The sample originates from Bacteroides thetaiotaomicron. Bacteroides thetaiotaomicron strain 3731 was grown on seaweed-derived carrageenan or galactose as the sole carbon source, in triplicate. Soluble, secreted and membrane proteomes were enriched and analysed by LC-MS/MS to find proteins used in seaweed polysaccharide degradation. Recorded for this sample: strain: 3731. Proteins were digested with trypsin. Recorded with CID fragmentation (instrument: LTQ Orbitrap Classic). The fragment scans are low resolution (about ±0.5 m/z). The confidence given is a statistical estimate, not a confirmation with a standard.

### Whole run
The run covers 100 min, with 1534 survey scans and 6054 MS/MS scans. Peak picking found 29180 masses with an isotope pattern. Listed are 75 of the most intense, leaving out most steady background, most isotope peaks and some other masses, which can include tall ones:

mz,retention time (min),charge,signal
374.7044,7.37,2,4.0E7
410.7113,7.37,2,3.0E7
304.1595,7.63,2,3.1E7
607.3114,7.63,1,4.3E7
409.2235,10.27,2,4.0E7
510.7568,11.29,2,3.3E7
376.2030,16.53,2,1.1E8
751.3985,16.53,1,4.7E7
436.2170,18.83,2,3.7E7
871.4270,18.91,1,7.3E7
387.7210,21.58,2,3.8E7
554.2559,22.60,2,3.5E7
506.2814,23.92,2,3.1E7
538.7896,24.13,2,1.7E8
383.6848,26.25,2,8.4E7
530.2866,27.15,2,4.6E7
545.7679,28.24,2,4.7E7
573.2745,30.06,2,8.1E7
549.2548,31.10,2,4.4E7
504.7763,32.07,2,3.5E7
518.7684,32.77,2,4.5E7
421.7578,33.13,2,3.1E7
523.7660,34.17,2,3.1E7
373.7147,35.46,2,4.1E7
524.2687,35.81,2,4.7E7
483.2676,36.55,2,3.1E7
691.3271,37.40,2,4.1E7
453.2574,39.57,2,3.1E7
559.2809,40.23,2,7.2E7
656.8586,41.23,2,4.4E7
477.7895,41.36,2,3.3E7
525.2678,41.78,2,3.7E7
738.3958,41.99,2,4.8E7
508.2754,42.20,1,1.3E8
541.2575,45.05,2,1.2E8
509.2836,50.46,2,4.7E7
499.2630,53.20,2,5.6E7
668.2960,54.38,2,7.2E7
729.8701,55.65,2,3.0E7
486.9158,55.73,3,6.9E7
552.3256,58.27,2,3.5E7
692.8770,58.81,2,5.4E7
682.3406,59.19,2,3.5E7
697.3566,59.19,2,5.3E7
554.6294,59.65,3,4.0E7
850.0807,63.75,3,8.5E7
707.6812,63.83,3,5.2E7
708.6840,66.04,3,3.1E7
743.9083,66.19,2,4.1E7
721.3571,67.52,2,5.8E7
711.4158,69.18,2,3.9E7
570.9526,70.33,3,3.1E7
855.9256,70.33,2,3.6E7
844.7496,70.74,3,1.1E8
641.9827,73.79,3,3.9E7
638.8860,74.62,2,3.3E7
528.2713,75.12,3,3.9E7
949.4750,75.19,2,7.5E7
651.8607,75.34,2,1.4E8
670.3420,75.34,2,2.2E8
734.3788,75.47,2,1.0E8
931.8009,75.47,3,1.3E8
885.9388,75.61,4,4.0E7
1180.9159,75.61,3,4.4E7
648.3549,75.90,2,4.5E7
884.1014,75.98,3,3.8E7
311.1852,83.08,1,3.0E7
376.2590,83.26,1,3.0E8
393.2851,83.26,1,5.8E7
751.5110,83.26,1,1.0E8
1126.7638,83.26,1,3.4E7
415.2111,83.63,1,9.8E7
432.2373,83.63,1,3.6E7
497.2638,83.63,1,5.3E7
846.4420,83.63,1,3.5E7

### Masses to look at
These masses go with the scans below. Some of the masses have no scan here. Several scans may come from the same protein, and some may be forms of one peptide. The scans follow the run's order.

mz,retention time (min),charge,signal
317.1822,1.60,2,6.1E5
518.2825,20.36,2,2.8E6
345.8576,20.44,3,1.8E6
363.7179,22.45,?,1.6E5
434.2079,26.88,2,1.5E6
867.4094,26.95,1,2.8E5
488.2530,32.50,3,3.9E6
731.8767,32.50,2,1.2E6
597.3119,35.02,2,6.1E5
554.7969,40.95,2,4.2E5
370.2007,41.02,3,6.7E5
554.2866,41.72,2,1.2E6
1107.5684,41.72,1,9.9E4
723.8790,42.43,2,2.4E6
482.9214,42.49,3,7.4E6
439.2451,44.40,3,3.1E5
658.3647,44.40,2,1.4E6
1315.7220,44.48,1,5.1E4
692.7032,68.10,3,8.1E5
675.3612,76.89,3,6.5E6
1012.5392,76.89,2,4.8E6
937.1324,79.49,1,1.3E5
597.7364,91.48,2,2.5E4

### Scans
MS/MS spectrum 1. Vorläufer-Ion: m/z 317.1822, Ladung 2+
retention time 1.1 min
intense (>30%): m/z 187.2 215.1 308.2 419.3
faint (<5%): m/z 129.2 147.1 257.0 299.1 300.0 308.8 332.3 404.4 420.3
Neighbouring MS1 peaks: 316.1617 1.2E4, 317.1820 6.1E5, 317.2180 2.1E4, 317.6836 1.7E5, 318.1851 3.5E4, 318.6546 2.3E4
Proposed sequence: no reliable match

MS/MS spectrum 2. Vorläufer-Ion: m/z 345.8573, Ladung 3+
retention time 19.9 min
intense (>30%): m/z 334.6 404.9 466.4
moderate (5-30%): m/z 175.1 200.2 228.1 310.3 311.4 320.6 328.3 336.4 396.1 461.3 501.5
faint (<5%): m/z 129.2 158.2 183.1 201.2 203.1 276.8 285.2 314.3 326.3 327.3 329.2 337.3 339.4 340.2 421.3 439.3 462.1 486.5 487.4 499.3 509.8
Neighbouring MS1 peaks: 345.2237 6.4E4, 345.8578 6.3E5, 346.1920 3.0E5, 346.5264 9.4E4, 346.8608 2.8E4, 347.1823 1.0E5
Proposed sequence: NINRVEYK (0.95)
Ion assignments:
310.3,y2 +YK
439.3,y3 +E
404.9,y6++ +NRV
461.3,y7++ +I
228.1,b2 +NI
200.2,a2
314.3,a3
340.2,parent-H2O+++

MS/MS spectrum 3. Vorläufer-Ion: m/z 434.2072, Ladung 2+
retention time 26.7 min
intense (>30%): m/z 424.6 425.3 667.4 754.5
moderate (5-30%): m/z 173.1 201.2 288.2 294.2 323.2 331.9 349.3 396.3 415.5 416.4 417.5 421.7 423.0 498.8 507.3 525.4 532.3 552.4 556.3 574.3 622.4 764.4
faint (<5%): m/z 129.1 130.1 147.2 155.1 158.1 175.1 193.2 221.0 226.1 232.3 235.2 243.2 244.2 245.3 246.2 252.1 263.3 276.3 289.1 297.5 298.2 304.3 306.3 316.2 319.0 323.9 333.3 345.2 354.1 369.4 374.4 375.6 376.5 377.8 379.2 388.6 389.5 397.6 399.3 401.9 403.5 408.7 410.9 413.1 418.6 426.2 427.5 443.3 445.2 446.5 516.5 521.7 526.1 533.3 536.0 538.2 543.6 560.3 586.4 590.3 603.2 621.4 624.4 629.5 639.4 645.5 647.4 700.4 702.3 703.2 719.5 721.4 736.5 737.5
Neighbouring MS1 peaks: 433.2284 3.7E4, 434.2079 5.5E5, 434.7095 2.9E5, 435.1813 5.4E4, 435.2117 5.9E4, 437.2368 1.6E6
Proposed sequence: LSDEEFK (0.99)
Ion assignments:
147.2,y1 +K
294.2,y2 +F
552.4,y4 +EE
667.4,y5 +D
754.5,y6 +S
201.2,b2 +LS
316.2,b3 +D
445.2,b4 +E
574.3,b5 +E
721.4,b6 +F
736.5,y6-H2O
173.1,a2
288.2,a3
425.3,parent-H2O++
737.5,y6-H2O M+1

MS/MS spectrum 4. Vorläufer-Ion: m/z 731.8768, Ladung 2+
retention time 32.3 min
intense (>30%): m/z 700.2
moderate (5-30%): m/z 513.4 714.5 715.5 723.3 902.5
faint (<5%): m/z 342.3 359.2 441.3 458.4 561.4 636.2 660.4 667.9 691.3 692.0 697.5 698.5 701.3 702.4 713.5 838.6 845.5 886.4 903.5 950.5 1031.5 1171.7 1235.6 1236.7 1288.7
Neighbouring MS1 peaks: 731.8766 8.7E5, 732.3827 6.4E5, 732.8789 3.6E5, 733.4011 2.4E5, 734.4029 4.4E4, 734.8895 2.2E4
Proposed sequence: KVGFEGGQM[+15.9949]PLQR (0.99)
Ion assignments:
513.4,y4
660.4,y5 +M[+15.9949]
902.5,y8 +GGQ
1031.5,y9 +E
1235.6,y11 +GF
667.9,y12++ +V
561.4,b5
950.5,b9
1288.7,b12 +PLQ
903.5,y8 M+1
1236.7,y11 M+1

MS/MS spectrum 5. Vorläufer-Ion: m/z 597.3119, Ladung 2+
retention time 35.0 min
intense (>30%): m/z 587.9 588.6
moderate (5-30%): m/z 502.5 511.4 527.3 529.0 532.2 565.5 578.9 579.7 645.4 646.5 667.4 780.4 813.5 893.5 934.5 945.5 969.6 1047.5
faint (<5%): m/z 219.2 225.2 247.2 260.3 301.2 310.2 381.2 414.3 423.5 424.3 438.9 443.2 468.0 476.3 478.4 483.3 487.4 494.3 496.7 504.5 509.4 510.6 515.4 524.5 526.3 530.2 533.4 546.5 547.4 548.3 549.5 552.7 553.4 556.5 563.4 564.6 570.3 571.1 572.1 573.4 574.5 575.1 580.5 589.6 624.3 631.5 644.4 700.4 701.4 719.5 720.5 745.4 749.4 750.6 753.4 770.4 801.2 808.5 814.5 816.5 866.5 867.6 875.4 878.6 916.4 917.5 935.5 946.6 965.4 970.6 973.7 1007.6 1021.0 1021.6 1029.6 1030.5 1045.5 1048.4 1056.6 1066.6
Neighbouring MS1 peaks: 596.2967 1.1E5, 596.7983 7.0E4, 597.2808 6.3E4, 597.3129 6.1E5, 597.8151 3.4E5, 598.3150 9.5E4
Proposed sequence: TAQLLNENYK (0.99)
Ion assignments:
424.3,y3 +NYK
553.4,y4 +E
667.4,y5 +N
780.4,y6 +L
893.5,y7 +L
1021.6,y8 +Q
511.4,y8++
414.3,b4
527.3,b5 +L
1047.5,b9
502.5,y8-H2O++
509.4,b5-H2O
1029.6,b9-H2O
588.6,parent-H2O++
1030.5,b9-H2O M+1
1048.4,b9 M+1

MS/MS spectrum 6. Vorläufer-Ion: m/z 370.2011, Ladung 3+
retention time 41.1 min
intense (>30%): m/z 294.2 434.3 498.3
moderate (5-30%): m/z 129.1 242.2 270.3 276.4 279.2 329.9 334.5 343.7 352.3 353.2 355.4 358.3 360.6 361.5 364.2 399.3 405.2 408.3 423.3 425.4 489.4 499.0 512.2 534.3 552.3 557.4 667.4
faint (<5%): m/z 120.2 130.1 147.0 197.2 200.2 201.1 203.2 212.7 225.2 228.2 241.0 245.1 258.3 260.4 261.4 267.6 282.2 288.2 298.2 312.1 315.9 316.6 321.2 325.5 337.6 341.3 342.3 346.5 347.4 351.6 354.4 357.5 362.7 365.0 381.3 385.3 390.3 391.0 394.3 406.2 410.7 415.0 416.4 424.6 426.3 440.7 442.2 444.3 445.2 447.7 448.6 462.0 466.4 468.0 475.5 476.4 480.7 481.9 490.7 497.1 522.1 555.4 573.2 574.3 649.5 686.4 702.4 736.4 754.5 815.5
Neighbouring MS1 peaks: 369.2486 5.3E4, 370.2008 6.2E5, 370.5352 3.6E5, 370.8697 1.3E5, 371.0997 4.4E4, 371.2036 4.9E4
Compared with scan 3, the neutral mass is about 241.18 Da heavier. The peaks in common include scan 3's y2, y4 and y5. Moved by the same mass: scan 3's b3 to 557.4 (b5 here), b4 to 686.4 (b6 here), b5 to 815.5 (b7 here).
Proposed sequence: LKLSDEEFK (0.99)
Ion assignments:
294.2,y2 +FK
423.3,y3 +E
552.3,y4 +E
667.4,y5 +D
334.5,y5++
434.3,y7++ +LS
498.3,y8++ +K
242.2,b2 +LK
355.4,b3 +L
557.4,b5 +SD
279.2,b5++
686.4,b6 +E
343.7,b6++
815.5,b7 +E
408.3,b7++
129.1,y1-H2O
405.2,y3-H2O
489.4,y8-H2O++
270.3,b5-H2O++
399.3,b7-H2O++
425.4,y7-H2O++ or b4-NH3
120.2,imm(F)
406.2,y3-H2O M+1

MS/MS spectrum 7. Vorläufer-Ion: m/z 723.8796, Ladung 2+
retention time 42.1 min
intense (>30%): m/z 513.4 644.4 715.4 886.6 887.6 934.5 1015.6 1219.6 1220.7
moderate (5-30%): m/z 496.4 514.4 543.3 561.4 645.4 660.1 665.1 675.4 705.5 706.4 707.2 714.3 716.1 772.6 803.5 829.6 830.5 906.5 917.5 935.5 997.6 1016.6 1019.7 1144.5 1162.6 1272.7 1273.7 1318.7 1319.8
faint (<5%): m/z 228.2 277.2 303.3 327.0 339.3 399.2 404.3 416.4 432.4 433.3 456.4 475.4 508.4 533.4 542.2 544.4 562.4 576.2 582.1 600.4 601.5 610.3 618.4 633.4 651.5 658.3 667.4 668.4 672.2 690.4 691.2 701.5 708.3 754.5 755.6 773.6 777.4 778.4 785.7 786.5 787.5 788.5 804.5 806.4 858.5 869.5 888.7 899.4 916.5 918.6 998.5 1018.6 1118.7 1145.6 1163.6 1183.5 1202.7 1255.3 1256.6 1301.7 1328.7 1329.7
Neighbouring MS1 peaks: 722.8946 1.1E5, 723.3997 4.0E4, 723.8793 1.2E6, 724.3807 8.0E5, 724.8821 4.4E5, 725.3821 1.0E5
Against scan 4, this peptide measures about 15.99 Da lighter. Recurring here: scan 4's b5 and y4. Shifted by that mass: that scan's b9 to 934.5, b12 to 1272.7, y5 to 644.4, y8 to 886.6, y9 to 1015.6.
Proposed sequence: KVGFEGGQMPLQR (0.99)
Ion assignments:
303.3,y2 +QR
416.4,y3 +L
513.4,y4 +P
644.4,y5 +M
772.6,y6 +Q
829.6,y7 +G
886.6,y8 +G
1015.6,y9 +E
1162.6,y10 +F
1219.6,y11 +G
1318.7,y12 +V
660.1,y12++
228.2,b2 +KV
432.4,b4 +GF
561.4,b5 +E
618.4,b6 +G
675.4,b7 +G
803.5,b8 +Q
934.5,b9 +M
1272.7,b12 +PLQ
496.4,y4-NH3
869.5,y8-NH3
997.6,y9-H2O
1202.7,y11-NH3
543.3,b5-H2O
786.5,b8-NH3
916.5,b9-H2O
917.5,b9-NH3
533.4,a5
906.5,a9
715.4,parent-H2O++
514.4,y4 M+1
562.4,b5 M+1
645.4,y5 M+1
773.6,y6 M+1
787.5,b8-NH3 M+1
804.5,b8 M+1
830.5,y7 M+1
887.6,y8 M+1
918.6,b9-NH3 M+1
935.5,b9 M+1
1016.6,y9 M+1
1163.6,y10 M+1
1220.7,y11 M+1
1273.7,b12 M+1
1319.8,y12 M+1

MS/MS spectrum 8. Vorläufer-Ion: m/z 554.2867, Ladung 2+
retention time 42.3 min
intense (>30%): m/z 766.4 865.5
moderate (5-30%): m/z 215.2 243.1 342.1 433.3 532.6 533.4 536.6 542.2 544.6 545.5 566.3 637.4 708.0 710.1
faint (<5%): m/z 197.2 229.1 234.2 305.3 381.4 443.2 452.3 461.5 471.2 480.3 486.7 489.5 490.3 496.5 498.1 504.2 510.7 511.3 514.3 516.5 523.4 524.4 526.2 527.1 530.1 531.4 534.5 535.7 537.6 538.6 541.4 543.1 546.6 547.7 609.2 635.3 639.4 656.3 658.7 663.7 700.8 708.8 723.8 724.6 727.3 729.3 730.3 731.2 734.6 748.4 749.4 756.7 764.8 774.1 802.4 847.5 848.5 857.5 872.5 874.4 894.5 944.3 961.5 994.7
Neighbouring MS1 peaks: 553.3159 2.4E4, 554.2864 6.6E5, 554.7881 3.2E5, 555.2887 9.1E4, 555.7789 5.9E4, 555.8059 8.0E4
Proposed sequence: LEVEANAFSK (0.99)
Ion assignments:
234.2,y2 +SK
381.4,y3 +F
452.3,y4 +A
566.3,y5 +N
637.4,y6 +A
766.4,y7 +E
865.5,y8 +V
433.3,y8++
994.7,y9 +E
243.1,b2 +LE
342.1,b3 +V
471.2,b4 +E
542.2,b5 +A
727.3,b7 +NA
874.4,b8 +F
848.5,y8-NH3
857.5,b8-NH3
215.2,a2
543.1,b5 M+1

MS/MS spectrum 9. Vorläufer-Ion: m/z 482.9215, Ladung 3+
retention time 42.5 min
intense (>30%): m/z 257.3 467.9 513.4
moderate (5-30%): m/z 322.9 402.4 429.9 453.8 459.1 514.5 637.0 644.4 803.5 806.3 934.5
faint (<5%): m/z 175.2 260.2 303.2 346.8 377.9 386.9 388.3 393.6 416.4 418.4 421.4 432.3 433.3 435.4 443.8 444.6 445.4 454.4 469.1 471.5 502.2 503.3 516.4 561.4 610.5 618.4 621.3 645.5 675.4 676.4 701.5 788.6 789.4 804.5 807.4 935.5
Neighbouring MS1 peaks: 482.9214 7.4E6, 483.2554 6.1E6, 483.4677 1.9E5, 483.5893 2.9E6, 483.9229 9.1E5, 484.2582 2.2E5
Same neutral mass as scan 7, at another charge and at about the same time. Recurring here: that scan's b6, b7, b8, b9, y2, y3, y4 and y5.
Proposed sequence: KVGFEGGQMPLQR (0.99)
Ion assignments:
303.2,y2 +QR
416.4,y3 +L
513.4,y4 +P
644.4,y5 +M
322.9,y5++
386.9,y6++ +Q
443.8,y8++ +GG
432.3,b4
561.4,b5 +E
618.4,b6 +G
675.4,b7 +G
803.5,b8 +Q
402.4,b8++
934.5,b9 +M
467.9,b9++
637.0,b12++ +PLQ
459.1,b9-H2O++
257.3,a3
514.5,y4 M+1
645.5,y5 M+1
676.4,b7 M+1
804.5,b8 M+1
935.5,b9 M+1

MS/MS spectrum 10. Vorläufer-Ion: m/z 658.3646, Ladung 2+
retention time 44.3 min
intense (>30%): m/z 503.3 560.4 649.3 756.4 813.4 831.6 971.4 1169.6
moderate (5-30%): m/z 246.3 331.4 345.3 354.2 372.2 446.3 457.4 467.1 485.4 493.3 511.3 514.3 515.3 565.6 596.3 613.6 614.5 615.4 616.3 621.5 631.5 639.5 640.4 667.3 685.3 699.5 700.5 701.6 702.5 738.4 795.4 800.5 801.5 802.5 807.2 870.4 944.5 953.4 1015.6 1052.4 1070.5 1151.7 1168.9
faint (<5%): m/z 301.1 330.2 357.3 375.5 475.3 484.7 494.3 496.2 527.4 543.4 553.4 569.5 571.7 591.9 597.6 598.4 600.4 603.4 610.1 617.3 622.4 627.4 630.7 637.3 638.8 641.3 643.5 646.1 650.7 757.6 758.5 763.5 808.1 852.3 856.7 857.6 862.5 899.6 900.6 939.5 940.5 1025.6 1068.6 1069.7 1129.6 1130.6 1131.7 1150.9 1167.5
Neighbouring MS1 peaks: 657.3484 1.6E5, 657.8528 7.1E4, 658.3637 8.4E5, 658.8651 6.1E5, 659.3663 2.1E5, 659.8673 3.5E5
Proposed sequence: SAAAAIEAAGGTVVK (0.99)
Ion assignments:
246.3,y2 +VK
345.3,y3 +V
446.3,y4 +T
503.3,y5 +G
560.4,y6 +G
631.5,y7 +A
702.5,y8 +A
831.6,y9 +E
944.5,y10 +I
1015.6,y11 +A
301.1,b4
372.2,b5 +A
485.4,b6 +I
685.3,b8 +EA
756.4,b9 +A
813.4,b10 +G
870.4,b11 +G
971.4,b12 +T
1070.5,b13 +V
1169.6,b14 +V
1068.6,y12-H2O
1069.7,y12-NH3
354.2,b5-H2O
596.3,b7-H2O
667.3,b8-H2O
738.4,b9-H2O
795.4,b10-H2O
852.3,b11-H2O
1052.4,b13-H2O
1151.7,b14-H2O
614.5,b7 or y7-NH3
649.3,parent-H2O++

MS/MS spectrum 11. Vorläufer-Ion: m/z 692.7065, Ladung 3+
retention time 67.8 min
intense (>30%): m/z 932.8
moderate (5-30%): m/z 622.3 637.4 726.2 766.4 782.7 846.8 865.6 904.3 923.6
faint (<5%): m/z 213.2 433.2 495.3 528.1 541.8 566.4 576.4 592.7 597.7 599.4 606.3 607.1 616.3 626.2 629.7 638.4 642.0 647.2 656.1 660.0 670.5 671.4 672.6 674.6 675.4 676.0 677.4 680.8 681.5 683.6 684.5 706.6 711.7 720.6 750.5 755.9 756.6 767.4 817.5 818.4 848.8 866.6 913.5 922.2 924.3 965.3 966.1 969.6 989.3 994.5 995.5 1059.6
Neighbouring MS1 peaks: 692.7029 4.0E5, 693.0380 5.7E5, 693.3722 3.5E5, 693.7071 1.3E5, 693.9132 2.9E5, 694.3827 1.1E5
Compared with scan 8, the neutral mass is about 968.54 Da heavier. Shared peaks include that scan's y5, y6, y7, y8 and y9.
Proposed sequence: VLGN[+0.9840]GALTNKLEVEANAFSK (0.80) or VLGNGALTN[+0.9840]KLEVEANAFSK (0.10)
The fragments leave the site open.
Ion assignments, taking the likeliest candidate:
566.4,y5
637.4,y6 +A
766.4,y7 +E
865.6,y8 +V
994.5,y9 +E
675.4,y12++ +NKL
726.2,y13++ +T
782.7,y14++ +L
846.8,y16++ +GA
904.3,y17++ +N[+0.9840]
932.8,y18++ +G
989.3,y19++ +L
606.3,b12++
656.1,b13++ +V
720.6,b14++ +E
848.8,b17++ +ANA
922.2,b18++ +F
923.6,y18-H2O++
638.4,y6 M+1
767.4,y7 M+1
866.6,y8 M+1
995.5,y9 M+1

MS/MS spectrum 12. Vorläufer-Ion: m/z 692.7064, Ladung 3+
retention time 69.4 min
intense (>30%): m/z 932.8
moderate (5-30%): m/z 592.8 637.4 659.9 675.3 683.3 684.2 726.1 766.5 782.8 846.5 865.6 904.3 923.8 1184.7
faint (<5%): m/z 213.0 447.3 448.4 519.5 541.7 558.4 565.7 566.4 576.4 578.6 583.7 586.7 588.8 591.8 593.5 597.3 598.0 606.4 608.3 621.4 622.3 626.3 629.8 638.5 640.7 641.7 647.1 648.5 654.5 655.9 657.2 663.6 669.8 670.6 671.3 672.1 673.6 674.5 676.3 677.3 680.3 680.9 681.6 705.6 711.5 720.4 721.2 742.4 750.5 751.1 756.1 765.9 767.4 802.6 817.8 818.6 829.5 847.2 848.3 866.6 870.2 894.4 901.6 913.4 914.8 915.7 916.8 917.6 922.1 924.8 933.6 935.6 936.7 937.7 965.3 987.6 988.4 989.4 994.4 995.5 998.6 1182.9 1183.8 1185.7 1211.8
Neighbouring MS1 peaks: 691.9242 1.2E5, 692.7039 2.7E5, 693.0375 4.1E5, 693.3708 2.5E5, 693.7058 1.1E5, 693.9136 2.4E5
Against scan 8, this peptide measures about 968.54 Da heavier. Recurring here: that scan's y5, y6, y7 and y8.
Proposed sequence: VLGN[+0.9840]GALTNKLEVEANAFSK (0.95)
Ion assignments:
566.4,y5
637.4,y6 +A
766.5,y7 +E
865.6,y8 +V
726.1,y13++
782.8,y14++ +L
846.5,y16++ +GA
904.3,y17++ +N[+0.9840]
932.8,y18++ +G
626.3,b7
606.4,b12++
655.9,b13++ +V
756.1,b15++ +EA
922.1,b18++ +NAF
923.8,y18-H2O++
638.5,y6 M+1
767.4,y7 M+1
866.6,y8 M+1

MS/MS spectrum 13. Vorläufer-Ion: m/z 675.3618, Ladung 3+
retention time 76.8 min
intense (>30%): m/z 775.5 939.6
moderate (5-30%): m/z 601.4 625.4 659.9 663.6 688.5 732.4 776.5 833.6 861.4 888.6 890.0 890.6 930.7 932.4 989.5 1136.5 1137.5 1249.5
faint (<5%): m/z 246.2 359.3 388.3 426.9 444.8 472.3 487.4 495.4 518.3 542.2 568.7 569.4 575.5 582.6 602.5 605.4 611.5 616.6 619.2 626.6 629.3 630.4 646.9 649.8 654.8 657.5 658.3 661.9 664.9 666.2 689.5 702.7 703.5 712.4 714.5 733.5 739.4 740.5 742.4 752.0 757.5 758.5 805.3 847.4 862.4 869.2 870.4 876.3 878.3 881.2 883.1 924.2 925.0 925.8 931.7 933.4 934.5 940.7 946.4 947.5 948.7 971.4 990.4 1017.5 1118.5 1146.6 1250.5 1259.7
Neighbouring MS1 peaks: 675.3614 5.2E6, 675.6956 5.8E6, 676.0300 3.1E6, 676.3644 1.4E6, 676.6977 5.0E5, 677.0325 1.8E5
Proposed sequence: VGISDFIEAGFISSNQLVK (0.99)
Ion assignments:
246.2,y2 +VK
601.4,y5 +NQL
688.5,y6 +S
775.5,y7 +S
888.6,y8 +I
444.8,y8++
732.4,b7
861.4,b8 +E
932.4,b9 +A
989.5,b10 +G
1136.5,b11 +F
568.7,b11++
625.4,b12++ +I
833.6,b16++
890.0,b17++ +L
939.6,b18++ +V
1017.5,y9-H2O
1146.6,y11-NH3
659.9,b13-H2O++
930.7,b18-H2O++
602.5,y5 M+1
689.5,y6 M+1
733.5,b7 M+1
776.5,y7 M+1
862.4,b8 M+1
933.4,b9 M+1
990.4,b10 M+1
1137.5,b11 M+1

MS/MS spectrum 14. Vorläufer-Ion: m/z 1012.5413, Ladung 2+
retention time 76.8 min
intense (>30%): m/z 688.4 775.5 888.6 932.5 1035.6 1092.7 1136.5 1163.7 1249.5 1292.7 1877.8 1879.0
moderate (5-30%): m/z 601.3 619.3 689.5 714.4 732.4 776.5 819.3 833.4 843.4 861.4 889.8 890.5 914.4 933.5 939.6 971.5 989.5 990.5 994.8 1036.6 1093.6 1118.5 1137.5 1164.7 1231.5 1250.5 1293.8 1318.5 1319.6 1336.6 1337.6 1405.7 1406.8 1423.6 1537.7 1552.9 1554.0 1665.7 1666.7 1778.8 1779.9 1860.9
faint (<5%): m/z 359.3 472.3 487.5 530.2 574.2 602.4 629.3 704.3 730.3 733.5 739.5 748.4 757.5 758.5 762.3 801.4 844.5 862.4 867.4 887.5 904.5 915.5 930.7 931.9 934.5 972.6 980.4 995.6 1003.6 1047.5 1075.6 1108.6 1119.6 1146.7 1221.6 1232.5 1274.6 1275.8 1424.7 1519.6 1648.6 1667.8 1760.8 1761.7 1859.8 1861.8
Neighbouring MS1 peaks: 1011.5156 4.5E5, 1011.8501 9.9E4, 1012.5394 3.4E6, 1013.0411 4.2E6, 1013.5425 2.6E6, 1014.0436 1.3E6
Same neutral mass as scan 13, in a different charge state and at about the same time. Recurring here: that scan's b7, b8, b9, b10, b11, y6, y7 and y8.
Proposed sequence: VGISDFIEAGFISSNQLVK (0.99)
Ion assignments:
359.3,y3 +LVK
688.4,y6 +SNQ
775.5,y7 +S
888.6,y8 +I
1035.6,y9 +F
1092.7,y10 +G
1163.7,y11 +A
1292.7,y12 +E
1552.9,y14 +FI
472.3,b5
619.3,b6 +F
732.4,b7 +I
861.4,b8 +E
932.5,b9 +A
989.5,b10 +G
1136.5,b11 +F
1249.5,b12 +I
1336.6,b13 +S
1423.6,b14 +S
1537.7,b15 +N
1665.7,b16 +Q
1778.8,b17 +L
1877.8,b18 +V
1075.6,y10-NH3
1146.7,y11-NH3
1274.6,y12-H2O
1275.8,y12-NH3
714.4,b7-H2O
843.4,b8-H2O
914.4,b9-H2O
971.5,b10-H2O
1118.5,b11-H2O
1760.8,b17-H2O
1860.9,b18-NH3
833.4,a8
904.5,a9
1108.6,a11
601.3,y5 or b6-H2O
1405.7,y13 or b14-H2O
1003.6,parent-H2O++
689.5,y6 M+1
733.5,b7 M+1
776.5,y7 M+1
862.4,b8 M+1
915.5,b9-H2O M+1
933.5,b9 M+1
972.6,b10-H2O M+1
990.5,b10 M+1
1036.6,y9 M+1
1093.6,y10 M+1
1119.6,b11-H2O M+1
1137.5,b11 M+1
1164.7,y11 M+1
1250.5,b12 M+1
1293.8,y12 M+1
1337.6,b13 M+1
1424.7,b14 M+1
1554.0,y14 M+1
1666.7,b16 M+1
1761.7,b17-H2O M+1
1779.9,b17 M+1
1861.8,b18-NH3 M+1
1879.0,b18 M+1

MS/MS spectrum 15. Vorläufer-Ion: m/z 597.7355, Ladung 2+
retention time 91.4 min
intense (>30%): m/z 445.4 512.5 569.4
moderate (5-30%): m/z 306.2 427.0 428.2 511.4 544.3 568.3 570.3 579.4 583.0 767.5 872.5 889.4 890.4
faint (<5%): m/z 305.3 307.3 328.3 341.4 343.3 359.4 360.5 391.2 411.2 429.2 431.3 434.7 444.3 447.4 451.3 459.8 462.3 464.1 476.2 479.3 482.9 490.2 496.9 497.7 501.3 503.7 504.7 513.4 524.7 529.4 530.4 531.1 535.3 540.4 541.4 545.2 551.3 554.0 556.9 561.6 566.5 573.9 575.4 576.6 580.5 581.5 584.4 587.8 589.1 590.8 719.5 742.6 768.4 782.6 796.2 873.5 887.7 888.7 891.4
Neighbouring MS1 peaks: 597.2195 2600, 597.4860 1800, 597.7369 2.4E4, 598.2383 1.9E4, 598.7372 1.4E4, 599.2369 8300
Proposed sequence: unassigned

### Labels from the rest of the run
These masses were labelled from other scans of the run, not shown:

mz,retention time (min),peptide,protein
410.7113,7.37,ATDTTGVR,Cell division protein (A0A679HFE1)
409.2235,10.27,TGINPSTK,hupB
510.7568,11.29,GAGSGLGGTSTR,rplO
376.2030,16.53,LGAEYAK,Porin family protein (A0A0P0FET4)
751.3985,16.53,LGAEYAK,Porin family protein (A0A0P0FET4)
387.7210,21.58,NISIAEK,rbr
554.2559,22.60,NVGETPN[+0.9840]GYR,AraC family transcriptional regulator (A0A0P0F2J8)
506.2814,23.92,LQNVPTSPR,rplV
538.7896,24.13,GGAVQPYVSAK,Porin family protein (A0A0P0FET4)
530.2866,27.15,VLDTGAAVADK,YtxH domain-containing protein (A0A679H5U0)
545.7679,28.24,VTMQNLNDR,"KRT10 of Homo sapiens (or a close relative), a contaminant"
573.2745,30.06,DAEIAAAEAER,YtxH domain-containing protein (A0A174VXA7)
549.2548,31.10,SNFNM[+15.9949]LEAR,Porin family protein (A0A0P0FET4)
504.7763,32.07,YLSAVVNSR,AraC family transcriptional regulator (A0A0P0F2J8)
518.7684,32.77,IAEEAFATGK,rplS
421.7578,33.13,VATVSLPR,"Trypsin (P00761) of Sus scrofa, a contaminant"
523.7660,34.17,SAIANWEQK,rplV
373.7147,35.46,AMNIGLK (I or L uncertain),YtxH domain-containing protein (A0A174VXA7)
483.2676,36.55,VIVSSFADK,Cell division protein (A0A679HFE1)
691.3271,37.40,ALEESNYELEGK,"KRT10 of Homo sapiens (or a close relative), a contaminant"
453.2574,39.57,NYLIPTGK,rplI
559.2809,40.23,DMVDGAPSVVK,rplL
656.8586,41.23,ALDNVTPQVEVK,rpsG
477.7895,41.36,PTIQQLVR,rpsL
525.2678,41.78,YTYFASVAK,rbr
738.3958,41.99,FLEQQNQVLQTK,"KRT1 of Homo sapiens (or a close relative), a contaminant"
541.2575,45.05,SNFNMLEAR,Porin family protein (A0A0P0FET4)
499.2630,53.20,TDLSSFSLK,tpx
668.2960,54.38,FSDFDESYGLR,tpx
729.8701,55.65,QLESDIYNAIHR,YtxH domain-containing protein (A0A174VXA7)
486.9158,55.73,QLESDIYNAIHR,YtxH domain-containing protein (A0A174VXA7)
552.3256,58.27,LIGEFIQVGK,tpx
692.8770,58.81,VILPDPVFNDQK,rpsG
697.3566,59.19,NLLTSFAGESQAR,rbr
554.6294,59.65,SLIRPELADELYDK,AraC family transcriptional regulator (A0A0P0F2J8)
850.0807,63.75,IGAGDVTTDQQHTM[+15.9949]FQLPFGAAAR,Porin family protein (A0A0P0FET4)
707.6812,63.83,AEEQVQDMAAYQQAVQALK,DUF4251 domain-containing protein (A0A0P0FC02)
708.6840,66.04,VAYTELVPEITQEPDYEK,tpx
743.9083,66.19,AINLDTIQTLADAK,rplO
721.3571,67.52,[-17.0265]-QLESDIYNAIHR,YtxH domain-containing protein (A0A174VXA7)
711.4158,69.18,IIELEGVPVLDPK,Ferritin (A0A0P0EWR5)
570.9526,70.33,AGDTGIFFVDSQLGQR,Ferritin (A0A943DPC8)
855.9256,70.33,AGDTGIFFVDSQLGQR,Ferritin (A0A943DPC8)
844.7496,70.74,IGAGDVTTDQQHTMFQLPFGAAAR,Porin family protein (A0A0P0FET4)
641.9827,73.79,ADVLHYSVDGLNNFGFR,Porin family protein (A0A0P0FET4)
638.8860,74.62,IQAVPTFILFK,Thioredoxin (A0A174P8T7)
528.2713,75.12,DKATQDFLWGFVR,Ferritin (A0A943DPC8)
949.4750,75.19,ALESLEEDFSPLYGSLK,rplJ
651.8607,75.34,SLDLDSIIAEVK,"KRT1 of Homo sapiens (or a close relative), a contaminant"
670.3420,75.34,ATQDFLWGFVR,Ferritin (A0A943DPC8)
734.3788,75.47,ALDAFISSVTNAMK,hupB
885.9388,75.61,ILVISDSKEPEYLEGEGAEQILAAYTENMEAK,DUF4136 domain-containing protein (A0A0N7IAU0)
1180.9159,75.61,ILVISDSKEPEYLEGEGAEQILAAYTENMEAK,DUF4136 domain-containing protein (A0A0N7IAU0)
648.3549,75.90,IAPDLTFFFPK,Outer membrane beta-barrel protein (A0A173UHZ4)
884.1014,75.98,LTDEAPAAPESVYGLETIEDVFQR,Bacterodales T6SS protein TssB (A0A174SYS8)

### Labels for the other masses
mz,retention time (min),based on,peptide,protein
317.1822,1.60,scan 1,unassigned,-
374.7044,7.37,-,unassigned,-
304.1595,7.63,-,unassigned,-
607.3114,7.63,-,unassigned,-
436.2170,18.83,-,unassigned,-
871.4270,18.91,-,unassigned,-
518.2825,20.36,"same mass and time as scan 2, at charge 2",NINRVEYK,rplO
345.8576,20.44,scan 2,NINRVEYK,rplO
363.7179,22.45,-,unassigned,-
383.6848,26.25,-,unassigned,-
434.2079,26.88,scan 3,LSDEEFK,HIT family protein (A0A1H7VLV8)
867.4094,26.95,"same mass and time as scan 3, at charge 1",LSDEEFK,HIT family protein (A0A1H7VLV8)
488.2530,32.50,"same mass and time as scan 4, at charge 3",KVGFEGGQM[+15.9949]PLQR,rplO
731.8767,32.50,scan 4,KVGFEGGQM[+15.9949]PLQR,rplO
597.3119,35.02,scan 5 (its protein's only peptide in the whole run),TAQLLNENYK,DUF3829 domain-containing protein (A0A139K8A5) (rests on one peptide)
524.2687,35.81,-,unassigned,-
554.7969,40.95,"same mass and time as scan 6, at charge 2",LKLSDEEFK,HIT family protein (A0A1H7VLV8)
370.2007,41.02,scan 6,LKLSDEEFK,HIT family protein (A0A1H7VLV8)
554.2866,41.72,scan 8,LEVEANAFSK,rplO
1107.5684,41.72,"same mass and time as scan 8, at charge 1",LEVEANAFSK,rplO
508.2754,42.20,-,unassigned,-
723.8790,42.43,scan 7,KVGFEGGQMPLQR,rplO
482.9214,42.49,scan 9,KVGFEGGQMPLQR,rplO
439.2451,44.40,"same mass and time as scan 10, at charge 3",SAAAAIEAAGGTVVK,rplO
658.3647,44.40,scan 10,SAAAAIEAAGGTVVK,rplO
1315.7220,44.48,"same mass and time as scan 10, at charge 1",SAAAAIEAAGGTVVK,rplO
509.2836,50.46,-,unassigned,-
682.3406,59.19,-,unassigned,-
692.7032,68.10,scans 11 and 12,VLGN[+0.9840]GALTNKLEVEANAFSK,rplO
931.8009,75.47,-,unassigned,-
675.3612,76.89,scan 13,VGISDFIEAGFISSNQLVK,rplO
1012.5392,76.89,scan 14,VGISDFIEAGFISSNQLVK,rplO
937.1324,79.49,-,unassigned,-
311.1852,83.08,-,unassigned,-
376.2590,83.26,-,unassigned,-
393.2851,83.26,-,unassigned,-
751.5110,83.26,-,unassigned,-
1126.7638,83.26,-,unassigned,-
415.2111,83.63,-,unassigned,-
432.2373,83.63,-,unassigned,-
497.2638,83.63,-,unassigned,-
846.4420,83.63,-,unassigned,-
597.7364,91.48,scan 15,unassigned,-

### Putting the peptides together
- Scans 2, 4, 7, 8, 9, 10, 11, 12, 13 and 14: 6 peptides of Large ribosomal subunit protein uL15 (rplO, Q8A495). These scans cover residues 47-59, 68-75 and 94-147 of its 148 residues.
- Scans 3 and 6: 2 peptides of HIT family protein (DW011_12845, A0A1H7VLV8). These scans cover residues 112-120 of its 130 residues.